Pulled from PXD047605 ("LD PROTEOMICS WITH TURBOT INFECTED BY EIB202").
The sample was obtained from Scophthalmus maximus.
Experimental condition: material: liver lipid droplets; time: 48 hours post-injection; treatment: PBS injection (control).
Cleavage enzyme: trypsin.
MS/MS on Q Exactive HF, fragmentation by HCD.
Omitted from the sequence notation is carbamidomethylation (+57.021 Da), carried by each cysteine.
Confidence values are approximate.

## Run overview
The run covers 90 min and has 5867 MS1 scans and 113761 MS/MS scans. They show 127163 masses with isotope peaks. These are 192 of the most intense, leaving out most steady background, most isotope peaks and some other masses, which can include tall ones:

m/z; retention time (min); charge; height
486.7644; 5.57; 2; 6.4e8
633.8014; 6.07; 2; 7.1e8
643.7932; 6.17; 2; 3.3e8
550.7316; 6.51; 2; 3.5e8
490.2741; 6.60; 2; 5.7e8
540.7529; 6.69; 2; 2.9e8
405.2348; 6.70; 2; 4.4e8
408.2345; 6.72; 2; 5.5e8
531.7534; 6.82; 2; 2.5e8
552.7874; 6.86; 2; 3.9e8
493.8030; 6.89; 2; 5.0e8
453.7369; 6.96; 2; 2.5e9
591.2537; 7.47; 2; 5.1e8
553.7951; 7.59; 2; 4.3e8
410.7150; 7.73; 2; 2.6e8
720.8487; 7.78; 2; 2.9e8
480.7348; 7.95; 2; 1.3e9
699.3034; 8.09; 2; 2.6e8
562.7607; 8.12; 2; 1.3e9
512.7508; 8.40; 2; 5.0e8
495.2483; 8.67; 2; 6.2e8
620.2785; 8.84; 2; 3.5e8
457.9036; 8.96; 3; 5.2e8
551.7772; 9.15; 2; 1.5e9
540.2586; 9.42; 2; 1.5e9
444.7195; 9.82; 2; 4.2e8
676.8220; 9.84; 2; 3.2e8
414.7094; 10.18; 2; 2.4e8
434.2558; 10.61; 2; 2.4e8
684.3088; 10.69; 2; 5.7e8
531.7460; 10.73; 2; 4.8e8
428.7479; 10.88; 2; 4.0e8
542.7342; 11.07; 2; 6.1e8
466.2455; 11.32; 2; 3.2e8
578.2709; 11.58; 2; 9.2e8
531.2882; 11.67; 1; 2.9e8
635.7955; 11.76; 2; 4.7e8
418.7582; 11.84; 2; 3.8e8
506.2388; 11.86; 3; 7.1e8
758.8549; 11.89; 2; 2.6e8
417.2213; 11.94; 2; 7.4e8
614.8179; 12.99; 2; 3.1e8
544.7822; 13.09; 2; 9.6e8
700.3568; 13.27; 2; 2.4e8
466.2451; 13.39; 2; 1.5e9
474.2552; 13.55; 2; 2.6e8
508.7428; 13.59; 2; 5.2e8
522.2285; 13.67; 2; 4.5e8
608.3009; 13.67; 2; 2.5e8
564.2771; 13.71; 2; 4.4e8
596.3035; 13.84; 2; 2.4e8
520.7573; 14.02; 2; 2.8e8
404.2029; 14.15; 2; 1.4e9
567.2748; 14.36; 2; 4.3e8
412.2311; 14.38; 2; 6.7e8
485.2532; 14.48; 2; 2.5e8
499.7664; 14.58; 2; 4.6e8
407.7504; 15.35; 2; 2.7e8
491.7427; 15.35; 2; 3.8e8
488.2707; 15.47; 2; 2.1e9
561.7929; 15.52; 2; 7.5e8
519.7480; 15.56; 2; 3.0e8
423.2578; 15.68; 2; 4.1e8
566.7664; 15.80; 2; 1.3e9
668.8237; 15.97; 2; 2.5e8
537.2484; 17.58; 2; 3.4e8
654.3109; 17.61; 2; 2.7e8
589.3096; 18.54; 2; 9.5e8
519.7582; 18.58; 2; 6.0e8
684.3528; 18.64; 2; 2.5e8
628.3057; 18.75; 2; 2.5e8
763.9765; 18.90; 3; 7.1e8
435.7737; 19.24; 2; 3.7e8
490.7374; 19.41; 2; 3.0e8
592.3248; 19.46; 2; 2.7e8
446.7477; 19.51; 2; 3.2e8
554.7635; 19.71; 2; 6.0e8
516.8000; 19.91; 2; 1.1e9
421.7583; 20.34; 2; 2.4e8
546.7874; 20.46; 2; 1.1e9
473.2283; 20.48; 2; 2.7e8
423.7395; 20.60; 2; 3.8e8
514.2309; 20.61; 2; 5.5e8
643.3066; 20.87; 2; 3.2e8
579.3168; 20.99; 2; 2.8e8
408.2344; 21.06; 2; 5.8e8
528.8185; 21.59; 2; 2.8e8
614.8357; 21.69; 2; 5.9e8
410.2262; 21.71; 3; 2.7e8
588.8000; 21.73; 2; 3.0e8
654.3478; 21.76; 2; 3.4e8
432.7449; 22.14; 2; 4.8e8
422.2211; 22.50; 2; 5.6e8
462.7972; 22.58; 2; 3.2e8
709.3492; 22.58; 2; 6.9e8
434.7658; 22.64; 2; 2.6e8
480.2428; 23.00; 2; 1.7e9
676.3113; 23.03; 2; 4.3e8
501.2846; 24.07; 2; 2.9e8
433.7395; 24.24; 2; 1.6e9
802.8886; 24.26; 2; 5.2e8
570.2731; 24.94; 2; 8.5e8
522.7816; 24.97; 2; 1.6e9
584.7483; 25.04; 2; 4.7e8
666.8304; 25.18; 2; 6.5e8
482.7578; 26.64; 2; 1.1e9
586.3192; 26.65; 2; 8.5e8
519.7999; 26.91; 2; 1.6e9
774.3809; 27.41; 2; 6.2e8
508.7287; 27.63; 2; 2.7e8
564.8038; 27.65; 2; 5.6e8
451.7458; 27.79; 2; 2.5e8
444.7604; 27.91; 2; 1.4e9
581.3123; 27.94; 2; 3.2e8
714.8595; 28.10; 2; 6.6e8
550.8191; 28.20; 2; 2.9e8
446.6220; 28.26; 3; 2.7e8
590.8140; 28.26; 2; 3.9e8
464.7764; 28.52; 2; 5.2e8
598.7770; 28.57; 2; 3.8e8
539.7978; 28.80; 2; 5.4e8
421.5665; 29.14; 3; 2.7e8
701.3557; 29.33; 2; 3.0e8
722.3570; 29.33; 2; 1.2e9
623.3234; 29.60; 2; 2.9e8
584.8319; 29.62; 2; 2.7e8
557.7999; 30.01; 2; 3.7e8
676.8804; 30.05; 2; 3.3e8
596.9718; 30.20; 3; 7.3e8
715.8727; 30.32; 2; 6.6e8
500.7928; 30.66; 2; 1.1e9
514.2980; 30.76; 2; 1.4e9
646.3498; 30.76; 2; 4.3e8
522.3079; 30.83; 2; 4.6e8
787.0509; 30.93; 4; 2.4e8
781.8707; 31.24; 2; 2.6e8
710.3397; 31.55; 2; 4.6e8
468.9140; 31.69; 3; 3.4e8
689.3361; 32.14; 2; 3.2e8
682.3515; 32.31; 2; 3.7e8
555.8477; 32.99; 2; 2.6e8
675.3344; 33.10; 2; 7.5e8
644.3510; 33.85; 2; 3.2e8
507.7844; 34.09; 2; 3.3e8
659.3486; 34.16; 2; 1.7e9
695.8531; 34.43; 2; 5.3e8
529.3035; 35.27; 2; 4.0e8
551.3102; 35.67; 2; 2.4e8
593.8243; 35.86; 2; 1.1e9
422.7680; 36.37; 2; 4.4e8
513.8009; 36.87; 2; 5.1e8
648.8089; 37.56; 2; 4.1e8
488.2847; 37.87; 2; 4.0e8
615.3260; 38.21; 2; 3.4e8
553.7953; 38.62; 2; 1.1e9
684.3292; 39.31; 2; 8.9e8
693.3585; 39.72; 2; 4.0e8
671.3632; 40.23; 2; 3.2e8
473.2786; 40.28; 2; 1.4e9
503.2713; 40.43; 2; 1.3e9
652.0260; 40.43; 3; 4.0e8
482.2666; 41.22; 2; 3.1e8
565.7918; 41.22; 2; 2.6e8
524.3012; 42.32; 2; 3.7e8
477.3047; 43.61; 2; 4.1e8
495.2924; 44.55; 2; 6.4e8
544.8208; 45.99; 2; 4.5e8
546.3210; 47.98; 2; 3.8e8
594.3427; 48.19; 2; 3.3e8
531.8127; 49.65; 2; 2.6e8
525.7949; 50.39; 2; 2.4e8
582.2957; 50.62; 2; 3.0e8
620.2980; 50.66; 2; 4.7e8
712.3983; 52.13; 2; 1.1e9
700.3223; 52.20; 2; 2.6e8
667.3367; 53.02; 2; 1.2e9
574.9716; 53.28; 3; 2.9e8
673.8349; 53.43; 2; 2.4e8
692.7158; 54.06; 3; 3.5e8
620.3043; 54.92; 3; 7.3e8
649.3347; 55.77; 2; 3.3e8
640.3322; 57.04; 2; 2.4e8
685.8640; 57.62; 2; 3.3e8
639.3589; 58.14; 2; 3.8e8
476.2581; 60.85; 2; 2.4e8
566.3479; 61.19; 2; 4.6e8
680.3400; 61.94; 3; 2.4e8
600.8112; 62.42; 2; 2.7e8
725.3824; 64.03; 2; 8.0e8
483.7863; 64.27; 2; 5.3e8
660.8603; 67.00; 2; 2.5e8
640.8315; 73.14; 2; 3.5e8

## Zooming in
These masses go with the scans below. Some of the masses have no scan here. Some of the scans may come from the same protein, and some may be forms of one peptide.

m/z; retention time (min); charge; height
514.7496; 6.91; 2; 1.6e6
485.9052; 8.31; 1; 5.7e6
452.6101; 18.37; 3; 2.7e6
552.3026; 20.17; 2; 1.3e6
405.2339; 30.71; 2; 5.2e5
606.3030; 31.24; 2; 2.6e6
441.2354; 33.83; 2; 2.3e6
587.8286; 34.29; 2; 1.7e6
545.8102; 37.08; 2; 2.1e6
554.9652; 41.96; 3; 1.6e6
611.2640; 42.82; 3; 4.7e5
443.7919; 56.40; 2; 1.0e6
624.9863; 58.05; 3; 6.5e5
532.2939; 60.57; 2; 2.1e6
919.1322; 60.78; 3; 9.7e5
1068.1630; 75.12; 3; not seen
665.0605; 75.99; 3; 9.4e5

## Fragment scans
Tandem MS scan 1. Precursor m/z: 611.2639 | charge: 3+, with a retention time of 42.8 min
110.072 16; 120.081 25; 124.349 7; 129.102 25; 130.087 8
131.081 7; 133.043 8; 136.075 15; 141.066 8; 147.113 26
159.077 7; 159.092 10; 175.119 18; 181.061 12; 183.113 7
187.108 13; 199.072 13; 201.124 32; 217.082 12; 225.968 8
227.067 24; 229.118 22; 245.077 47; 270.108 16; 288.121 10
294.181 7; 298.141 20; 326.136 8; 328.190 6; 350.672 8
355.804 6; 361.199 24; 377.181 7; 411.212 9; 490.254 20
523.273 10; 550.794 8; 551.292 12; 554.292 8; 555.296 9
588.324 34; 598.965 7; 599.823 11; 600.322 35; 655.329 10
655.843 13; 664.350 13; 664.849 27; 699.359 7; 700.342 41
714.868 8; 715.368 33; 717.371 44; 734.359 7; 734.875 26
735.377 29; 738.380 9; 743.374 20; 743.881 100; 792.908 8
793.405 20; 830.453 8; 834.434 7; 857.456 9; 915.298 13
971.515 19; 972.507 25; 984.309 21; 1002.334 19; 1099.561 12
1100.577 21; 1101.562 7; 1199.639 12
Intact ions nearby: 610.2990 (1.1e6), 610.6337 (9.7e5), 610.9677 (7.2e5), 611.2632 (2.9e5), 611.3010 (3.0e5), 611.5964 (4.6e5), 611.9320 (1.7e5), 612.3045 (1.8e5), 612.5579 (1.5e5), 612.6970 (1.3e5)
Peptide: SDDDHTEDSLENLWR
Confidence: 98%
Other candidates: none
Source protein: RING-type E3 ubiquitin transferase (SMAX5B_020536, A0A2U9CQE3)
Marked peaks: 717.371 [y(5)+] | 700.342 [y(11)++] | 588.324 [y(4)+] | 361.199 [y(2)+] | 984.309 [b(9)-H2O+] | 1002.334 [b(9)+] | 175.119 [y(1)+] | 110.072 [imm. H] | 915.298 [b(8)+] | 159.092 [imm. W] | 830.453 [y(6)+] | 350.672 [y(5)-NH3++] | 699.359 [y(5)-H2O+]

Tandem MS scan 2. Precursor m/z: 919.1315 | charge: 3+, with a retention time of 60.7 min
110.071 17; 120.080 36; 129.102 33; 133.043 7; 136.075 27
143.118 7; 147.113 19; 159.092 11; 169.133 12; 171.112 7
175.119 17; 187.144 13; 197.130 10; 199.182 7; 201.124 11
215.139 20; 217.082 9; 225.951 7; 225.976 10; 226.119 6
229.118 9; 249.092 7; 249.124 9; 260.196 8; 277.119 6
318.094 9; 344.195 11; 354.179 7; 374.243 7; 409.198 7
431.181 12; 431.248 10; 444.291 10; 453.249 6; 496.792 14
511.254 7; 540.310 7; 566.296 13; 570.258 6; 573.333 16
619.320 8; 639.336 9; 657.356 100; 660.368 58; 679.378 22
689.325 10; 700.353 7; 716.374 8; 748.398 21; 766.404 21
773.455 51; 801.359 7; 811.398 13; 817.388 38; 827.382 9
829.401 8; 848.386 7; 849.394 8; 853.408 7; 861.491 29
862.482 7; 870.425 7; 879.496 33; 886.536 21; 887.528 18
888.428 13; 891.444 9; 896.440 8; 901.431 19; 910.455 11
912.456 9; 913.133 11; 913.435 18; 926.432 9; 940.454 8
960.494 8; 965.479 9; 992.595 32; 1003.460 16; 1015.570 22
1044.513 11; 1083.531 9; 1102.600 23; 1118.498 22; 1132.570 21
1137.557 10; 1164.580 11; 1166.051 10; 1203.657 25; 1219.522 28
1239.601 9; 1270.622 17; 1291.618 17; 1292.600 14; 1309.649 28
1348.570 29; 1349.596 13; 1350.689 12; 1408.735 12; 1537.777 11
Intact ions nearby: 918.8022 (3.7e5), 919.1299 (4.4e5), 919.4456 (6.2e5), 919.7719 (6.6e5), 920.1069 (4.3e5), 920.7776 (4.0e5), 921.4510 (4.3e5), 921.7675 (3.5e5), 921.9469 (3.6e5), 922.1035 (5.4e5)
Peptide: LTFEDETKPTEIM[Oxidation]TSELISEGLVR via the M+1 peak
Confidence: 99%
Other candidates: none
Source protein: RING-type E3 ubiquitin transferase (SMAX5B_020536, A0A2U9CQE3)
Marked peaks: 660.368 [y(6)+] | 773.455 [y(7)+] | 120.080 [imm. F] | 1203.657 [y(11)+] | 1102.600 [y(10)+] | 1015.570 [y(9)+] | 886.536 [y(8)+] | 1132.570 [y(20)++] | 215.139 [b(2)+] | 1291.618 [b(11)+] | 175.119 [y(1)+] | 1270.622 [y(22)++] | 573.333 [y(5)+] | 187.144 [a(2)+] | 1350.689 [y(12)+] | 913.133 [parent-NH3+++] | 344.195 [b(3)-H2O+] | 197.130 [b(2)-H2O+] | 444.291 [y(4)+]

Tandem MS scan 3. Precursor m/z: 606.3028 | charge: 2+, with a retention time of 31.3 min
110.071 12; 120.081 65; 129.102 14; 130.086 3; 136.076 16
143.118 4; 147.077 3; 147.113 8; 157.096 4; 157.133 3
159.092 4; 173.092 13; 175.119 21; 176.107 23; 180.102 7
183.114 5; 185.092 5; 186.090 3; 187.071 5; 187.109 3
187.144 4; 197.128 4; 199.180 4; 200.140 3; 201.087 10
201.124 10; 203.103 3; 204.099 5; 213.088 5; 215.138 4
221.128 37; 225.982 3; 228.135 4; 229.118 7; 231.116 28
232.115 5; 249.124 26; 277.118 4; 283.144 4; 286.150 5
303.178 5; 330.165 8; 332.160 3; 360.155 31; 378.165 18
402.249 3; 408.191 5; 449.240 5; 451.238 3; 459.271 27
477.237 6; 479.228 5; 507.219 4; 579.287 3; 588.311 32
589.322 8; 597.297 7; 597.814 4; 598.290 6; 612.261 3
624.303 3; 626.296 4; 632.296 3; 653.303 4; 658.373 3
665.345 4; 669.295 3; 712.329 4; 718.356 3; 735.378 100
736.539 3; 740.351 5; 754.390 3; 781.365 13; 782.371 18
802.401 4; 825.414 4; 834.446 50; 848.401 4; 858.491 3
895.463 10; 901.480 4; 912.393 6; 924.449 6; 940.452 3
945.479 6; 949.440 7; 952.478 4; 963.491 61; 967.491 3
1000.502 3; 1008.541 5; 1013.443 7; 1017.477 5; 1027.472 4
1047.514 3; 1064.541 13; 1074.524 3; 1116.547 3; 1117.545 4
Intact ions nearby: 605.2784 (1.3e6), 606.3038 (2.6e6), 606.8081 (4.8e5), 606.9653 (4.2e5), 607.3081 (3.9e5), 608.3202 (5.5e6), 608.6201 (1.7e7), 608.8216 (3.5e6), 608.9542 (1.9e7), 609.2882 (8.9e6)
Peptide: FTEVFEGVQR
Confidence: 90%
Other candidates: none
Source protein: RING-type E3 ubiquitin transferase (SMAX5B_020536, A0A2U9CQE3)
Marked peaks: 735.378 [y(6)+] | 120.081 [imm. F] | 963.491 [y(8)+] | 834.446 [y(7)+] | 221.128 [a(2)+] | 588.311 [y(5)+] | 360.155 [b(3)-H2O+] | 231.116 [b(2)-H2O+] | 459.271 [y(4)+] | 249.124 [b(2)+] | 175.119 [y(1)+] | 378.165 [b(3)+] | 129.102 [internal-GV-CO] | 1064.541 [y(9)+] | 201.124 [internal-EV-CO] | 330.165 [internal-TEV] | 597.297 [parent-H2O++] | 229.118 [internal-EV] | 477.237 [b(4)+] | 945.479 [y(8)-H2O+] | 303.178 [y(2)+] | 187.071 [internal-EG] | 449.240 [a(4)+] | 286.150 [y(2)-NH3+] | 228.135 [internal-VQ] | 277.118 [internal-FE] | 157.096 [internal-GV] | 624.303 [b(5)+] | 200.140 [internal-VQ-CO] | 718.356 [y(6)-NH3+] | 402.249 [y(3)+] | 1047.514 [y(9)-NH3+]

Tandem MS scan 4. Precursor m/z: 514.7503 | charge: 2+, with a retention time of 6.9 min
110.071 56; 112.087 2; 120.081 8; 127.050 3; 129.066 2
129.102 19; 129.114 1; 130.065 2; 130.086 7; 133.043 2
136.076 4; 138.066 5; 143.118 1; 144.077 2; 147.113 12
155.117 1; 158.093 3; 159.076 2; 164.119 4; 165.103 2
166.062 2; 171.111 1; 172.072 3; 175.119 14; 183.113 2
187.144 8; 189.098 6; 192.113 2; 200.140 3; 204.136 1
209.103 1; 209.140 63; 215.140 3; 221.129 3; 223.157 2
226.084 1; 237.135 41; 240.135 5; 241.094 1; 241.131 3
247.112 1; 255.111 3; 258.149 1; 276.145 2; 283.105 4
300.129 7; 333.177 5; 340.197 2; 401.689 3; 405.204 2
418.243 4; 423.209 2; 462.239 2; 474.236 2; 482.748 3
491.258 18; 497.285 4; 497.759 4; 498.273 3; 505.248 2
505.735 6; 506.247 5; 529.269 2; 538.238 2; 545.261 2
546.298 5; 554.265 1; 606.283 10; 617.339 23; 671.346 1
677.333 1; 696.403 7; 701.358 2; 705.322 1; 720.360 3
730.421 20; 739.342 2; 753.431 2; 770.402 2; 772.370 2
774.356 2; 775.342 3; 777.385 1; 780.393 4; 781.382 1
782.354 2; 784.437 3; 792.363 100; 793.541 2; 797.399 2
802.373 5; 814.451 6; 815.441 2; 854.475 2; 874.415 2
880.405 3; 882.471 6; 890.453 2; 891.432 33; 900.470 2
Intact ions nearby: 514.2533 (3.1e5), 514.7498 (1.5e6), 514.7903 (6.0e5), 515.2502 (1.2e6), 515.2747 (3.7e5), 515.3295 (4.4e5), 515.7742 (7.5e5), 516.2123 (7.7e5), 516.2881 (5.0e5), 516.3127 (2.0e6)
Peptide: HVWDTQSR
Confidence: 99%
Other candidates: none
Source protein: RING-type E3 ubiquitin transferase (SMAX5B_020536, A0A2U9CQE3)
Marked peaks: 792.363 [y(6)+] | 209.140 [a(2)+] | 110.071 [imm. H] | 237.135 [b(2)+] | 891.432 [y(7)+] | 491.258 [y(4)+] | 175.119 [y(1)+] | 606.283 [y(5)+] | 158.093 [y(1)-NH3+] | 775.342 [y(6)-NH3+] | 538.238 [b(4)+] | 405.204 [b(3)-H2O+] | 774.356 [y(6)-H2O+] | 112.087 [imm. R-NH3] | 423.209 [b(3)+] | 129.114 [imm. R]

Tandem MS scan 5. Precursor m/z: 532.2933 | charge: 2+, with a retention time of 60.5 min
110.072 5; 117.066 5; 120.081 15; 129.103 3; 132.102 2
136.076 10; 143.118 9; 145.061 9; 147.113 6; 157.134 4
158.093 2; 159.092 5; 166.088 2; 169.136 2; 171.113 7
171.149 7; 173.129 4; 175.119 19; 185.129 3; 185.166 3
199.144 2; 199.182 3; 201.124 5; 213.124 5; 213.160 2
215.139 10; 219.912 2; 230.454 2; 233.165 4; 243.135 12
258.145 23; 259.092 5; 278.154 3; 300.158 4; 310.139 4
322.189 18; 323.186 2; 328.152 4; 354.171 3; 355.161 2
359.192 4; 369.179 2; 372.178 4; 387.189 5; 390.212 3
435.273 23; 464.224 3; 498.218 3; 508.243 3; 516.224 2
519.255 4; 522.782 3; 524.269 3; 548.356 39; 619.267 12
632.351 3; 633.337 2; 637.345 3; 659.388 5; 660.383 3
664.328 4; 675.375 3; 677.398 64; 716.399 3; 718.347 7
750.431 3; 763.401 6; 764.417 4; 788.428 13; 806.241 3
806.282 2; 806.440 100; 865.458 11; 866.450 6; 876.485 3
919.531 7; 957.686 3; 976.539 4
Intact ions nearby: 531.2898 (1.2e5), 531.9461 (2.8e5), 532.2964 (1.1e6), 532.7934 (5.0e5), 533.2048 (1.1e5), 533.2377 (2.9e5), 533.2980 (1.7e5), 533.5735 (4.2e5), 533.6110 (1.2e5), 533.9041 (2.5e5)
Peptide: SGLEELLFR
Confidence: 99%
Other candidates: none
Source protein: RING-type E3 ubiquitin transferase (SMAX5B_020536, A0A2U9CQE3)
Marked peaks: 806.440 [y(6)+] | 677.398 [y(5)+] | 548.356 [y(4)+] | 258.145 [b(3)+] | 435.273 [y(3)+] | 175.119 [y(1)+] | 322.189 [y(2)+] | 120.081 [imm. F] | 788.428 [y(6)-H2O+] | 243.135 [internal-LE] | 215.139 [internal-LE-CO] | 145.061 [b(2)+] | 143.118 [internal-GL-CO] | 919.531 [y(7)+] | 171.113 [internal-GL] | 387.189 [b(4)+] | 259.092 [internal-EE] | 117.066 [a(2)+] | 659.388 [y(5)-H2O+] | 976.539 [y(8)+] | 300.158 [internal-GLE] | 372.178 [internal-LEE] | 359.192 [a(4)+] | 498.218 [b(5)-H2O+] | 369.179 [b(4)-H2O+] | 516.224 [b(5)+] | 158.093 [y(1)-NH3+]

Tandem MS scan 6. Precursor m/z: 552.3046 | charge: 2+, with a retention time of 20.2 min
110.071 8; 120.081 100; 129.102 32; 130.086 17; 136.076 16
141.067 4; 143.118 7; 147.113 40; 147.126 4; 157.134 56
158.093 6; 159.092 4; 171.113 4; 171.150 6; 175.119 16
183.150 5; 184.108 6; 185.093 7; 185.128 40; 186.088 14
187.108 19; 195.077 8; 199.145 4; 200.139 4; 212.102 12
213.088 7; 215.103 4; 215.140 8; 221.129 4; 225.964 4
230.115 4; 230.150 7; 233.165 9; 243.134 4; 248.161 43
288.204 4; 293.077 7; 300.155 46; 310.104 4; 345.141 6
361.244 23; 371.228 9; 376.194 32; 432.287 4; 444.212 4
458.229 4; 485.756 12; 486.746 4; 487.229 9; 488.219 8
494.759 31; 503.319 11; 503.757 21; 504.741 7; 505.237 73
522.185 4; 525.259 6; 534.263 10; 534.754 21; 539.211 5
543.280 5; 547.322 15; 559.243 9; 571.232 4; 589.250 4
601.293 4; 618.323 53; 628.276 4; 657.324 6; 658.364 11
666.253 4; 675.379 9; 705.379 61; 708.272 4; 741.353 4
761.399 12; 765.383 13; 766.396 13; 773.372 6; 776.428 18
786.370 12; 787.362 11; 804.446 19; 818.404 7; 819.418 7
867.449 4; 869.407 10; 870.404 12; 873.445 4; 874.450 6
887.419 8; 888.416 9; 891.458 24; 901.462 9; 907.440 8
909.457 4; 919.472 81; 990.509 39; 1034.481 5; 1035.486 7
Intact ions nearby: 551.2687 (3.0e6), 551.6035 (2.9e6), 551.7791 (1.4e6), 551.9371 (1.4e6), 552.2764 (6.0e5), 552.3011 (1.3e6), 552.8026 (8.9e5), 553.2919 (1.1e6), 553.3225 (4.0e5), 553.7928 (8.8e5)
Peptide: LADVSDAALTK
Confidence: 90%
Other candidates: none
Source protein: RING-type E3 ubiquitin transferase (SMAX5B_020536, A0A2U9CQE3)
Marked peaks: 919.472 [y(9)+] | 705.379 [y(7)+] | 157.134 [a(2)+] | 300.155 [b(3)+] | 248.161 [y(2)+] | 185.128 [b(2)+] | 147.113 [y(1)+] | 990.509 [y(10)+] | 129.102 [y(1)-H2O+] | 361.244 [y(3)+] | 804.446 [y(8)+] | 130.086 [y(1)-NH3+] | 503.319 [y(5)+] | 901.462 [y(9)-H2O+] | 230.150 [y(2)-H2O+] | 345.141 [internal-SDAA]
Apparently also in the isolation window: ANLKDDETFIESNR/3 at m/z 551.27, with 175.119 [y(1)+] | 186.088 [b(2)+] | 376.194 [y(3)+] | 505.237 [y(4)+] | 618.323 [y(5)+] | 657.324 [b(6)+] | 765.383 [y(6)+] | 1034.481 [b(9)+]

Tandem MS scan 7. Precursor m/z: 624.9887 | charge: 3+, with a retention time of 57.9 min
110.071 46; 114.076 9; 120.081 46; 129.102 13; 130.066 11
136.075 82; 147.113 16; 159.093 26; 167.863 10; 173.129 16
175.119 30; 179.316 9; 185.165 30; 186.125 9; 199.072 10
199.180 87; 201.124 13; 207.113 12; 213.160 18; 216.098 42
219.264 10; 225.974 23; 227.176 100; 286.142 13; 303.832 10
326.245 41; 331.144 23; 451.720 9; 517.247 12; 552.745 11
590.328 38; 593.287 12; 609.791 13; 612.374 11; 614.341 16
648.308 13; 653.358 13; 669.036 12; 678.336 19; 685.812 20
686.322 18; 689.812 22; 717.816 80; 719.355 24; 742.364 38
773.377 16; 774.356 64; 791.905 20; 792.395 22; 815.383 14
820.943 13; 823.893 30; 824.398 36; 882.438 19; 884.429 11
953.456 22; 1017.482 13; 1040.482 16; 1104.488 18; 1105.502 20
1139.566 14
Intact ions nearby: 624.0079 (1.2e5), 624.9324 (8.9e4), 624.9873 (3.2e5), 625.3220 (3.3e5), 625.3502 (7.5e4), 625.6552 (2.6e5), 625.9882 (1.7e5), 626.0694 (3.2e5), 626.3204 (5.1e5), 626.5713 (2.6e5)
Peptide: LLVLGCLSDSHGM[Oxidation]LWR
Confidence: 99%
Other candidates: none
Source protein: RING-type E3 ubiquitin transferase (SMAX5B_020536, A0A2U9CQE3)
Marked peaks: 227.176 [b(2)+] | 199.180 [a(2)+] | 717.816 [y(12)++] | 774.356 [y(13)++] | 110.071 [imm. H] | 326.245 [b(3)+] | 742.364 [y(13)-CH4SO++] | 824.398 [y(14)++ isotope] | 175.119 [y(1)+] | 823.893 [y(14)++] | 159.093 [imm. W] | 331.144 [internal-LGC] | 953.456 [y(8)-CH4SO+] | 685.812 [y(12)-CH4SO++] | 678.336 [y(5)+] | 1104.488 [y(9)+] | 614.341 [y(5)-CH4SO+] | 884.429 [y(7)-H2O+] | 552.745 [y(9)++] | 451.720 [y(7)++]

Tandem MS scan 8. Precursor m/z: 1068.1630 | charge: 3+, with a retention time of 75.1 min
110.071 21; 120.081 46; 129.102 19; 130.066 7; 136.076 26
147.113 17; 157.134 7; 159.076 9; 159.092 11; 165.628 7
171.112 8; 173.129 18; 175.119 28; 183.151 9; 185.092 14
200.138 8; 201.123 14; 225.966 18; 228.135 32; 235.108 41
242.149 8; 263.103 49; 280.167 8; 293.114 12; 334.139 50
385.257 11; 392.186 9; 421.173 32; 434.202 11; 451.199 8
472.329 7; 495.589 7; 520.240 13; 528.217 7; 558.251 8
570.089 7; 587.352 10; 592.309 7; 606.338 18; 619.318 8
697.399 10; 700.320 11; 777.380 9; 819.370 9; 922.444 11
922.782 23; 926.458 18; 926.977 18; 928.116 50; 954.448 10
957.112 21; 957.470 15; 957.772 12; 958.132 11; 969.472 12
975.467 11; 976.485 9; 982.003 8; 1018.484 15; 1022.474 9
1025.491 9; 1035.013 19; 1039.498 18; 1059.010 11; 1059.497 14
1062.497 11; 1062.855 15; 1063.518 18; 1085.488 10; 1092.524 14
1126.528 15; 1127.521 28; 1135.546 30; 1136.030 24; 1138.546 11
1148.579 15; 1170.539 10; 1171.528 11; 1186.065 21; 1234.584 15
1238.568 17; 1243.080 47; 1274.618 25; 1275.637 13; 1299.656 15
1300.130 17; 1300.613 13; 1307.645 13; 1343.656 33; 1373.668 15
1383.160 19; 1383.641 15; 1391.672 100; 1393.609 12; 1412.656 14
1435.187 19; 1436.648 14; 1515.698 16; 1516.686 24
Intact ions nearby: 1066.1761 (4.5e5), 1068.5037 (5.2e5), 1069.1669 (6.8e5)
Peptide: DFASPSLNTSDESPMLHVENSLEDDLLAR
Confidence: 90%
Other candidates: none
Source protein: RING-type E3 ubiquitin transferase (SMAX5B_020536, A0A2U9CQE3)
Marked peaks: 1391.672 [y(25)++] | 334.139 [b(3)+] | 263.103 [b(2)+] | 1243.080 [y(22)++] | 120.081 [imm. F] | 235.108 [a(2)+] | 421.173 [b(4)+] | 1135.546 [y(20)++] | 175.119 [y(1)+] | 1274.618 [y(11)+] | 1186.065 [y(21)++] | 110.071 [imm. H] | 1383.160 [y(25)-NH3++] | 1435.187 [y(26)++] | 926.458 [y(16)++] | 1234.584 [y(22)-NH3++] | 1373.668 [y(12)+] | 1126.528 [y(20)-H2O++] | 700.320 [b(7)-H2O+] | 1062.497 [parent-NH3+++] | 587.352 [y(5)+] | 1025.491 [y(18)-H2O++] | 472.329 [y(4)+]

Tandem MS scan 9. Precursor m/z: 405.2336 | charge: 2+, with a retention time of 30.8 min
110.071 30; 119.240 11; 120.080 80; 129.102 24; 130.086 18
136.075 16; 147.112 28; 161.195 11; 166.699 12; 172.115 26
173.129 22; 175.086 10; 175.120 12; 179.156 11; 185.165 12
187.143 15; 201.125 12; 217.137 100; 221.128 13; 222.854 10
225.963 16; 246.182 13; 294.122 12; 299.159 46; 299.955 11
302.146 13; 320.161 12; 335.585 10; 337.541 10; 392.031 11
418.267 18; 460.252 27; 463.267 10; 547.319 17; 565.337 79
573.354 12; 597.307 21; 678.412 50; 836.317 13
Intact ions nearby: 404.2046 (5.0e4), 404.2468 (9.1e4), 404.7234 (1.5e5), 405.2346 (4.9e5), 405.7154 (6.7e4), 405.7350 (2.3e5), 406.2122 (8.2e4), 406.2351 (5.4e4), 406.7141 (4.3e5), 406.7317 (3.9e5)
Peptide: MLFATVK
Confidence: 90%
Other candidates: none
Source protein: RING-type E3 ubiquitin transferase (SMAX5B_020536, A0A2U9CQE3)
Marked peaks: 217.137 [a(2)+] | 120.080 [imm. F] | 565.337 [y(5)+] | 678.412 [y(6)+] | 147.112 [y(1)+] | 129.102 [y(1)-H2O+] | 130.086 [y(1)-NH3+] | 418.267 [y(4)+] | 547.319 [y(5)-H2O+] | 246.182 [y(2)+] | 201.125 [y(4)-NH3++] | 320.161 [internal-FAT]

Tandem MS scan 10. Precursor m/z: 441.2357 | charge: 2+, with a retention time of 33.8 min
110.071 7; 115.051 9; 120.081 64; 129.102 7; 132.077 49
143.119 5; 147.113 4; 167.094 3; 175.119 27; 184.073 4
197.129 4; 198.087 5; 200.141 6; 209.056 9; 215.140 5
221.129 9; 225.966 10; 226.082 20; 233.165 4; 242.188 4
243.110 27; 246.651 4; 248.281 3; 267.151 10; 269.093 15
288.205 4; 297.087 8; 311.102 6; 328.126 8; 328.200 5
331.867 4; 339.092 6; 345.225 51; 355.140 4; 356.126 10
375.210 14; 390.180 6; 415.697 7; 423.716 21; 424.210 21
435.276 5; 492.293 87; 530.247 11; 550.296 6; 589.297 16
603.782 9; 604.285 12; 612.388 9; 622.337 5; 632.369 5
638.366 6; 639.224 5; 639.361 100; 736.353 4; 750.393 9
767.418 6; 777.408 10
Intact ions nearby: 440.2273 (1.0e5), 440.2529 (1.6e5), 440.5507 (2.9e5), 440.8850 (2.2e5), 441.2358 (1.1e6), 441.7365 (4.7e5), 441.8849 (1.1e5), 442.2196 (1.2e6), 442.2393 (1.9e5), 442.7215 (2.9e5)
Peptide: NQFFGLR
Confidence: 99%
Other candidates: none
Source protein: RING-type E3 ubiquitin transferase (SMAX5B_020536, A0A2U9CQE3)
Marked peaks: 639.361 [y(5)+] | 492.293 [y(4)+] | 120.081 [imm. F] | 345.225 [y(3)+] | 175.119 [y(1)+] | 243.110 [b(2)+] | 226.082 [b(2)-NH3+] | 750.393 [y(6)-NH3+] | 767.418 [y(6)+] | 390.180 [b(3)+] | 328.200 [y(3)-NH3+] | 622.337 [y(5)-NH3+] | 246.651 [y(4)++] | 288.205 [y(2)+]

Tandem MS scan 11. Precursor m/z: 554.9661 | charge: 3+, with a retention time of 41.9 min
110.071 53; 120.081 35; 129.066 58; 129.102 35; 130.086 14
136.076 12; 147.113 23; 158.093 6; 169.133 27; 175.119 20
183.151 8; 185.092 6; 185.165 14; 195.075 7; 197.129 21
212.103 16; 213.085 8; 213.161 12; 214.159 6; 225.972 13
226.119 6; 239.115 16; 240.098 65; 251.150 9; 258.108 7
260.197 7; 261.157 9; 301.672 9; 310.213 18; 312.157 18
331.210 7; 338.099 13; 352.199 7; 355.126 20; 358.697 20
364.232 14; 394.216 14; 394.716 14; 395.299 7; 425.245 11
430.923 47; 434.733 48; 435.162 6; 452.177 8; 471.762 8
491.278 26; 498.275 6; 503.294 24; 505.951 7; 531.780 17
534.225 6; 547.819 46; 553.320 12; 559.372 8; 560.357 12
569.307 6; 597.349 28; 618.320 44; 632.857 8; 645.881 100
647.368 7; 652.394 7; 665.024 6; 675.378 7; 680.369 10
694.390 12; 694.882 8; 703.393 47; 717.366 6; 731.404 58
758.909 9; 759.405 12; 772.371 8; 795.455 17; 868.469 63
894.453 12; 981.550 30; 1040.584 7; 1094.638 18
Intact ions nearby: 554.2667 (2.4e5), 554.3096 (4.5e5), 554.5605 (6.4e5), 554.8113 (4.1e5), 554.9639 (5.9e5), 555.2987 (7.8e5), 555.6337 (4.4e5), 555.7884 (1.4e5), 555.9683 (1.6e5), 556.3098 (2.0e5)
Peptide: EQDPVLLHIDTAGVR
Confidence: 99%
Other candidates: none
Source protein: RING-type E3 ubiquitin transferase (SMAX5B_020536, A0A2U9CQE3)
Marked peaks: 645.881 [y(12)++] | 240.098 [b(2)-H2O+] | 868.469 [y(8)+] | 129.066 [internal-AG] | 731.404 [y(7)+] | 110.071 [imm. H] | 434.733 [y(8)++] | 430.923 [y(12)+++] | 703.393 [y(13)++] | 547.819 [y(10)++] | 618.320 [y(6)+] | 981.550 [y(9)+] | 597.349 [y(11)++] | 169.133 [internal-PV-CO] | 491.278 [y(9)++] | 503.294 [y(5)+] | 197.129 [internal-PV] | 355.126 [b(3)-H2O+] | 175.119 [y(1)+] | 310.213 [internal-PVL] | 1094.638 [y(10)+] | 312.157 [internal-DPV] | 364.232 [internal-LLH] | 185.165 [internal-VL-CO] | 759.405 [y(14)-NH3++ isotope] | 213.161 [internal-VL] | 694.390 [y(13)-H2O++] | 560.357 [internal-PVLLH] | 251.150 [internal-LH] | 758.909 [y(14)-NH3++] | 452.177 [b(4)-H2O+] | 694.882 [y(13)-NH3++] | 213.085 [internal-DP] | 258.108 [b(2)+] | 331.210 [y(3)+] | 185.092 [internal-DP-CO] | 158.093 [y(1)-NH3+]

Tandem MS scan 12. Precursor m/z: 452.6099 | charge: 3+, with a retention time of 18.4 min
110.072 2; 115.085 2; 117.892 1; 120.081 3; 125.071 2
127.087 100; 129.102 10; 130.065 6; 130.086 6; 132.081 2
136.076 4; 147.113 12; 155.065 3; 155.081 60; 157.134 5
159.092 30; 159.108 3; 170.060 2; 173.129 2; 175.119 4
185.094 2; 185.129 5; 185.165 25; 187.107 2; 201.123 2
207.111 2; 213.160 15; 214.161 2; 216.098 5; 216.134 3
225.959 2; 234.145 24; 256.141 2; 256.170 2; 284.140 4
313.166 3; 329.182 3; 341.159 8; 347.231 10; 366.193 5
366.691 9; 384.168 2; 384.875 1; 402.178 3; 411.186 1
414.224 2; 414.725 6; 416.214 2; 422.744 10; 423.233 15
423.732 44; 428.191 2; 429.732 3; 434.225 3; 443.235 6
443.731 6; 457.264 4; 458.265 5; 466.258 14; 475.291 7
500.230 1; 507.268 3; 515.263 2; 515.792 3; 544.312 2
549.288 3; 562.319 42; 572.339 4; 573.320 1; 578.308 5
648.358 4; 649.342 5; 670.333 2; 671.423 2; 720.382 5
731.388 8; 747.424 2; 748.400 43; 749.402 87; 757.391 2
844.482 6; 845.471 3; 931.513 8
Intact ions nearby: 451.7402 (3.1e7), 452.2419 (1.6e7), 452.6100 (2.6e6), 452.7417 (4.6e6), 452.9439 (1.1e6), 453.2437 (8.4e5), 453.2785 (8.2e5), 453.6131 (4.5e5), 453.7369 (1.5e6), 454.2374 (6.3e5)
Peptide: LVIVSPVVHQHK
Confidence: 99%
Other candidates: none
Source protein: RING-type E3 ubiquitin transferase (SMAX5B_020536, A0A2U9CQE3)
Marked peaks: 185.165 [a(2)+] | 213.160 [b(2)+] | 466.258 [y(8)++] | 147.113 [y(1)+] | 129.102 [y(1)-H2O+] | 422.744 [y(7)++] | 931.513 [y(8)+] | 130.086 [y(1)-NH3+] | 844.482 [y(7)+] | 648.358 [y(5)+] | 572.339 [y(10)++] | 515.792 [y(9)++] | 549.288 [y(4)+] | 747.424 [y(6)+] | 110.072 [imm. H] | 414.224 [y(7)-NH3++]
Apparently also in the isolation window: GPWSQLSK/2 at m/z 451.74, with 155.081 [b(2)+] | 234.145 [y(2)+] | 341.159 [b(3)+] | 347.231 [y(3)+] | 428.191 [b(4)+] | 475.291 [y(4)+] | 562.319 [y(5)+] | 748.400 [y(6)+]

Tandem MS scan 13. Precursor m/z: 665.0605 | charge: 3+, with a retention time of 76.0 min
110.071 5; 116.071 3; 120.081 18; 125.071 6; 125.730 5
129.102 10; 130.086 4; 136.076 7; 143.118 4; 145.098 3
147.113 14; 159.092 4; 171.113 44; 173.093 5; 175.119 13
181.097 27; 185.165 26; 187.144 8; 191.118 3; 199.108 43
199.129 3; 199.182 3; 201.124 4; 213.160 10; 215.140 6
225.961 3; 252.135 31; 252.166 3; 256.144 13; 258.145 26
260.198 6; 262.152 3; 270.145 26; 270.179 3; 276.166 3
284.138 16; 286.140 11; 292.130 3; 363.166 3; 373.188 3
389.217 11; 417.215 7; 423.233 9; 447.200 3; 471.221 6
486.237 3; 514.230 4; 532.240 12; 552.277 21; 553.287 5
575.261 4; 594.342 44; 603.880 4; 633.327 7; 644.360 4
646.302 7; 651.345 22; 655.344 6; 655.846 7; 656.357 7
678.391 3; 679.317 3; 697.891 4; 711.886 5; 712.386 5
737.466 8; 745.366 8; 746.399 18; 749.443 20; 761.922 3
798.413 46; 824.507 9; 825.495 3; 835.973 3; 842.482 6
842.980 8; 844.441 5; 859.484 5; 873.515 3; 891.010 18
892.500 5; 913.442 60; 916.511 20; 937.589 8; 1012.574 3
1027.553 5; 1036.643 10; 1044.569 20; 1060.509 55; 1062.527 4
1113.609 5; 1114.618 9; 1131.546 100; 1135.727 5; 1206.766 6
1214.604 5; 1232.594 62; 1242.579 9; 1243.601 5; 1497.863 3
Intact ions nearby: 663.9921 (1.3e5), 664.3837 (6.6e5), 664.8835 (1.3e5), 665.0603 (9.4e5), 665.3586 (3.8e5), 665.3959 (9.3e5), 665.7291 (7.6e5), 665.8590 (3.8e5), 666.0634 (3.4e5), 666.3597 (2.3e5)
Peptide: LVPWYQAVVLSHQLVLK
Confidence: 90%
Other candidates: none
Source protein: RING-type E3 ubiquitin transferase (SMAX5B_020536, A0A2U9CQE3)
Marked peaks: 594.342 [y(15)+++] | 185.165 [a(2)+] | 749.443 [y(13)++] | 891.010 [y(15)++] | 147.113 [y(1)+] | 1036.643 [y(9)+] | 129.102 [y(1)-H2O+] | 213.160 [b(2)+] | 824.507 [y(7)+] | 842.980 [y(14)++ isotope] | 937.589 [y(8)+] | 737.466 [y(6)+] | 136.076 [imm. Y] | 1206.766 [y(11)+] | 842.482 [y(14)++] | 260.198 [y(2)+] | 110.071 [imm. H] | 1135.727 [y(10)+] | 130.086 [y(1)-NH3+] | 159.092 [imm. W] | 603.880 [y(11)++] | 1497.863 [y(13)+]

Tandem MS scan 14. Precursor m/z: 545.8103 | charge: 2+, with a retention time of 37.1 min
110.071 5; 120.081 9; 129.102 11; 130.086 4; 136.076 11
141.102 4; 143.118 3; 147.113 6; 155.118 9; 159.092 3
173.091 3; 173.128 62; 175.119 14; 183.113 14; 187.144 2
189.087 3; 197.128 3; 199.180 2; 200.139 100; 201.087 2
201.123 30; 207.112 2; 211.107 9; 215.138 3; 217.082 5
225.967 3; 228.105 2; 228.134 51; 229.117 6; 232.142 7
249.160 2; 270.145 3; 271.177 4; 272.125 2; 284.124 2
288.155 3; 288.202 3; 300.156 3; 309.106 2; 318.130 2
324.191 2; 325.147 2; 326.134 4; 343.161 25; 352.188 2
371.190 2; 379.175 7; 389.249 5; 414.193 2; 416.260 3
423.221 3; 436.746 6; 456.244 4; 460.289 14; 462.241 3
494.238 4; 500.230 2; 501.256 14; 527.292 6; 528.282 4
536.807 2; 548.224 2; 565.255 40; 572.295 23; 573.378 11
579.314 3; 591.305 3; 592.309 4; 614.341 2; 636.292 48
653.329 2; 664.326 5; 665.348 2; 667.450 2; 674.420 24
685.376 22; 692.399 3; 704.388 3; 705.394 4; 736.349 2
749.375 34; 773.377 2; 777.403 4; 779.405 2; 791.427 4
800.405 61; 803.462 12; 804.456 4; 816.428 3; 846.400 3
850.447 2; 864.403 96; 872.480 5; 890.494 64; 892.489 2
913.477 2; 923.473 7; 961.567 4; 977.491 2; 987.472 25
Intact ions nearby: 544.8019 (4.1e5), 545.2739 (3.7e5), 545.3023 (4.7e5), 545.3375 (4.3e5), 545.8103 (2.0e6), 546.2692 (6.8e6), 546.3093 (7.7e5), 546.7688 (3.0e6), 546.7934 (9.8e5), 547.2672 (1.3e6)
Peptide: SLSETLATLR
Confidence: 99%
Other candidates: none
Source protein: RING-type E3 ubiquitin transferase (SMAX5B_020536, A0A2U9CQE3)
Marked peaks: 890.494 [y(8)+] | 173.128 [a(2)+] | 201.123 [b(2)+] | 674.420 [y(6)+] | 183.113 [b(2)-H2O+] | 175.119 [y(1)+] | 460.289 [y(4)+] | 803.462 [y(7)+] | 436.746 [y(8)-H2O++] | 389.249 [y(3)+] | 872.480 [y(8)-H2O+] | 271.177 [y(2)-NH3+] | 288.202 [y(2)+] | 288.155 [b(3)+] | 270.145 [b(3)-H2O+] | 536.807 [parent-H2O++] | 318.130 [internal-SET] | 500.230 [b(5)-H2O+]
Apparently also in the isolation window: NLDLAWM[Oxidation]GR/2 at m/z 546.27, with 228.134 [b(2)+] | 232.142 [y(2)+] | 343.161 [b(3)+] | 379.175 [y(3)+] | 456.244 [b(4)+] | 565.255 [y(4)+] | 636.292 [y(5)+] | 749.375 [y(6)+] | 864.403 [y(7)+] | 977.491 [y(8)+]

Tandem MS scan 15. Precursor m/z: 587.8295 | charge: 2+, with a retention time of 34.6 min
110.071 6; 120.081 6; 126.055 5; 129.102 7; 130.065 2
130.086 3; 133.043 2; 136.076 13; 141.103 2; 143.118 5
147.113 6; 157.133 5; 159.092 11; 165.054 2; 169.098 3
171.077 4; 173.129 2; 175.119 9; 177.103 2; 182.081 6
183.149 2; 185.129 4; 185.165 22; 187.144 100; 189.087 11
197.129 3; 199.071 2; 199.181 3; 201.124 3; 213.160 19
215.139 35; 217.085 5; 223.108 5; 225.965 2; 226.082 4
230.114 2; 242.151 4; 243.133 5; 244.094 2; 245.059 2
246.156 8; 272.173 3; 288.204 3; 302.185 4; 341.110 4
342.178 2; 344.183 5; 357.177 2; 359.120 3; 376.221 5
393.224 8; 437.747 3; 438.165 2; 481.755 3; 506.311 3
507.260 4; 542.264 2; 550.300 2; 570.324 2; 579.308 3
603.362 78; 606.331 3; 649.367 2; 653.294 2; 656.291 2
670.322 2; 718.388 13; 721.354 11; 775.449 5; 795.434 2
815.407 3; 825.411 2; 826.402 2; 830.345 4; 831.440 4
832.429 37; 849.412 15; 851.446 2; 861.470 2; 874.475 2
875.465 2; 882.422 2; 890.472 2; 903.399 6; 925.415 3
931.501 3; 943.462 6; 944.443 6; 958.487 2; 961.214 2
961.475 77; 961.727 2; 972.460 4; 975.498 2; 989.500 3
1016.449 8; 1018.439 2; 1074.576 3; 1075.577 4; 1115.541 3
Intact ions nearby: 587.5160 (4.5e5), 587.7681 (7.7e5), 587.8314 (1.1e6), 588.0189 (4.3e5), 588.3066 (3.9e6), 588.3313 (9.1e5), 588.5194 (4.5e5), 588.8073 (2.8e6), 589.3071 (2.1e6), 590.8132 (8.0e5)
Peptide: VLIQDVMTQK
Confidence: 90%
Other candidates: none
Source protein: RING-type E3 ubiquitin transferase (SMAX5B_020536, A0A2U9CQE3)
Marked peaks: 185.165 [a(2)+] | 213.160 [b(2)+] | 849.412 [y(7)+] | 721.354 [y(6)+] | 129.102 [y(1)-H2O+] | 147.113 [y(1)+] | 376.221 [y(3)+] | 1075.577 [y(9)+] | 507.260 [y(4)+] | 606.331 [y(5)+] | 481.755 [y(8)++] | 579.308 [parent-NH3++] | 130.086 [y(1)-NH3+]
Apparently also in the isolation window: TLENDPLFAR/2 at m/z 588.31, with 175.119 [y(1)+] | 215.139 [b(2)+] | 246.156 [y(2)+] | 344.183 [b(3)+] | 393.224 [y(3)+] | 506.311 [y(4)+] | 603.362 [y(5)+] | 718.388 [y(6)+] | 832.429 [y(7)+] | 961.475 [y(8)+]

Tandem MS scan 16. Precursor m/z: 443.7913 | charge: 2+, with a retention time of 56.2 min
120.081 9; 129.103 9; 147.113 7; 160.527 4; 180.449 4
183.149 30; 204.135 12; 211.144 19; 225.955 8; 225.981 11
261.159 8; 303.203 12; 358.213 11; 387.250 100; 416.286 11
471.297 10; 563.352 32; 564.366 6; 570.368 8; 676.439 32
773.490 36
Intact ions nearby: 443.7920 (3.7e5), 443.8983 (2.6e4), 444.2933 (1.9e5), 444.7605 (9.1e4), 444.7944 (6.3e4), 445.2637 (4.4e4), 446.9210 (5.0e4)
Peptide: IPLFLVGK
Confidence: 99%
Other candidates: none
Source protein: RING-type E3 ubiquitin transferase (SMAX5B_020536, A0A2U9CQE3)
Marked peaks: 387.250 [y(7)++] | 773.490 [y(7)+] | 676.439 [y(6)+] | 563.352 [y(5)+] | 183.149 [a(2)+] | 211.144 [b(2)+] | 303.203 [y(3)+] | 204.135 [y(2)+] | 358.213 [internal-PLF] | 416.286 [y(4)+] | 471.297 [b(4)+] | 120.081 [imm. F] | 129.103 [y(1)-H2O+] | 570.368 [internal-PLFLV] | 261.159 [internal-LF] | 147.113 [y(1)+]

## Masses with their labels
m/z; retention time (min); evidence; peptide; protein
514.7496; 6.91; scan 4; HVWDTQSR; RING-type E3 ubiquitin transferase (A0A2U9CQE3)
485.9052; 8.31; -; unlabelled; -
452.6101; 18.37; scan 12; LVIVSPVVHQHK; RING-type E3 ubiquitin transferase (A0A2U9CQE3)
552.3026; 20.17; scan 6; LADVSDAALTK; RING-type E3 ubiquitin transferase (A0A2U9CQE3)
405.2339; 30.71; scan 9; MLFATVK; RING-type E3 ubiquitin transferase (A0A2U9CQE3)
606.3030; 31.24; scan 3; FTEVFEGVQR; RING-type E3 ubiquitin transferase (A0A2U9CQE3)
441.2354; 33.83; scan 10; NQFFGLR; RING-type E3 ubiquitin transferase (A0A2U9CQE3)
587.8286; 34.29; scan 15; VLIQDVMTQK; RING-type E3 ubiquitin transferase (A0A2U9CQE3)
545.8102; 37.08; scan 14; SLSETLATLR; RING-type E3 ubiquitin transferase (A0A2U9CQE3)
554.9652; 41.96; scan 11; EQDPVLLHIDTAGVR; RING-type E3 ubiquitin transferase (A0A2U9CQE3)
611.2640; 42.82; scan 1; SDDDHTEDSLENLWR; RING-type E3 ubiquitin transferase (A0A2U9CQE3)
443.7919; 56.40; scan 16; IPLFLVGK; RING-type E3 ubiquitin transferase (A0A2U9CQE3)
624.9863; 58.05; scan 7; LLVLGCLSDSHGM[Oxidation]LWR; RING-type E3 ubiquitin transferase (A0A2U9CQE3)
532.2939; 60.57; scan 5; SGLEELLFR; RING-type E3 ubiquitin transferase (A0A2U9CQE3)
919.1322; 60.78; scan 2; LTFEDETKPTEIM[Oxidation]TSELISEGLVR via the M+1 peak; RING-type E3 ubiquitin transferase (A0A2U9CQE3)
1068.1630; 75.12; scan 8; DFASPSLNTSDESPMLHVENSLEDDLLAR; RING-type E3 ubiquitin transferase (A0A2U9CQE3)
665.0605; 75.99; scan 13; LVPWYQAVVLSHQLVLK; RING-type E3 ubiquitin transferase (A0A2U9CQE3)

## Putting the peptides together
- Scans 1, 2, 3, 4, 5, 6, 7, 8, 9, 10, 11, 12, 13, 14, 15 and 16: 16 peptides of RING-type E3 ubiquitin transferase (SMAX5B_020536, A0A2U9CQE3). These scans cover residues 432-455, 710-737, 1238-1245, 1350-1359, 1523-1537, 1681-1692, 1792-1841, 2011-2039, 2087-2096, 2505-2512, 2692-2698 and 2706-2712 of its 4873 residues.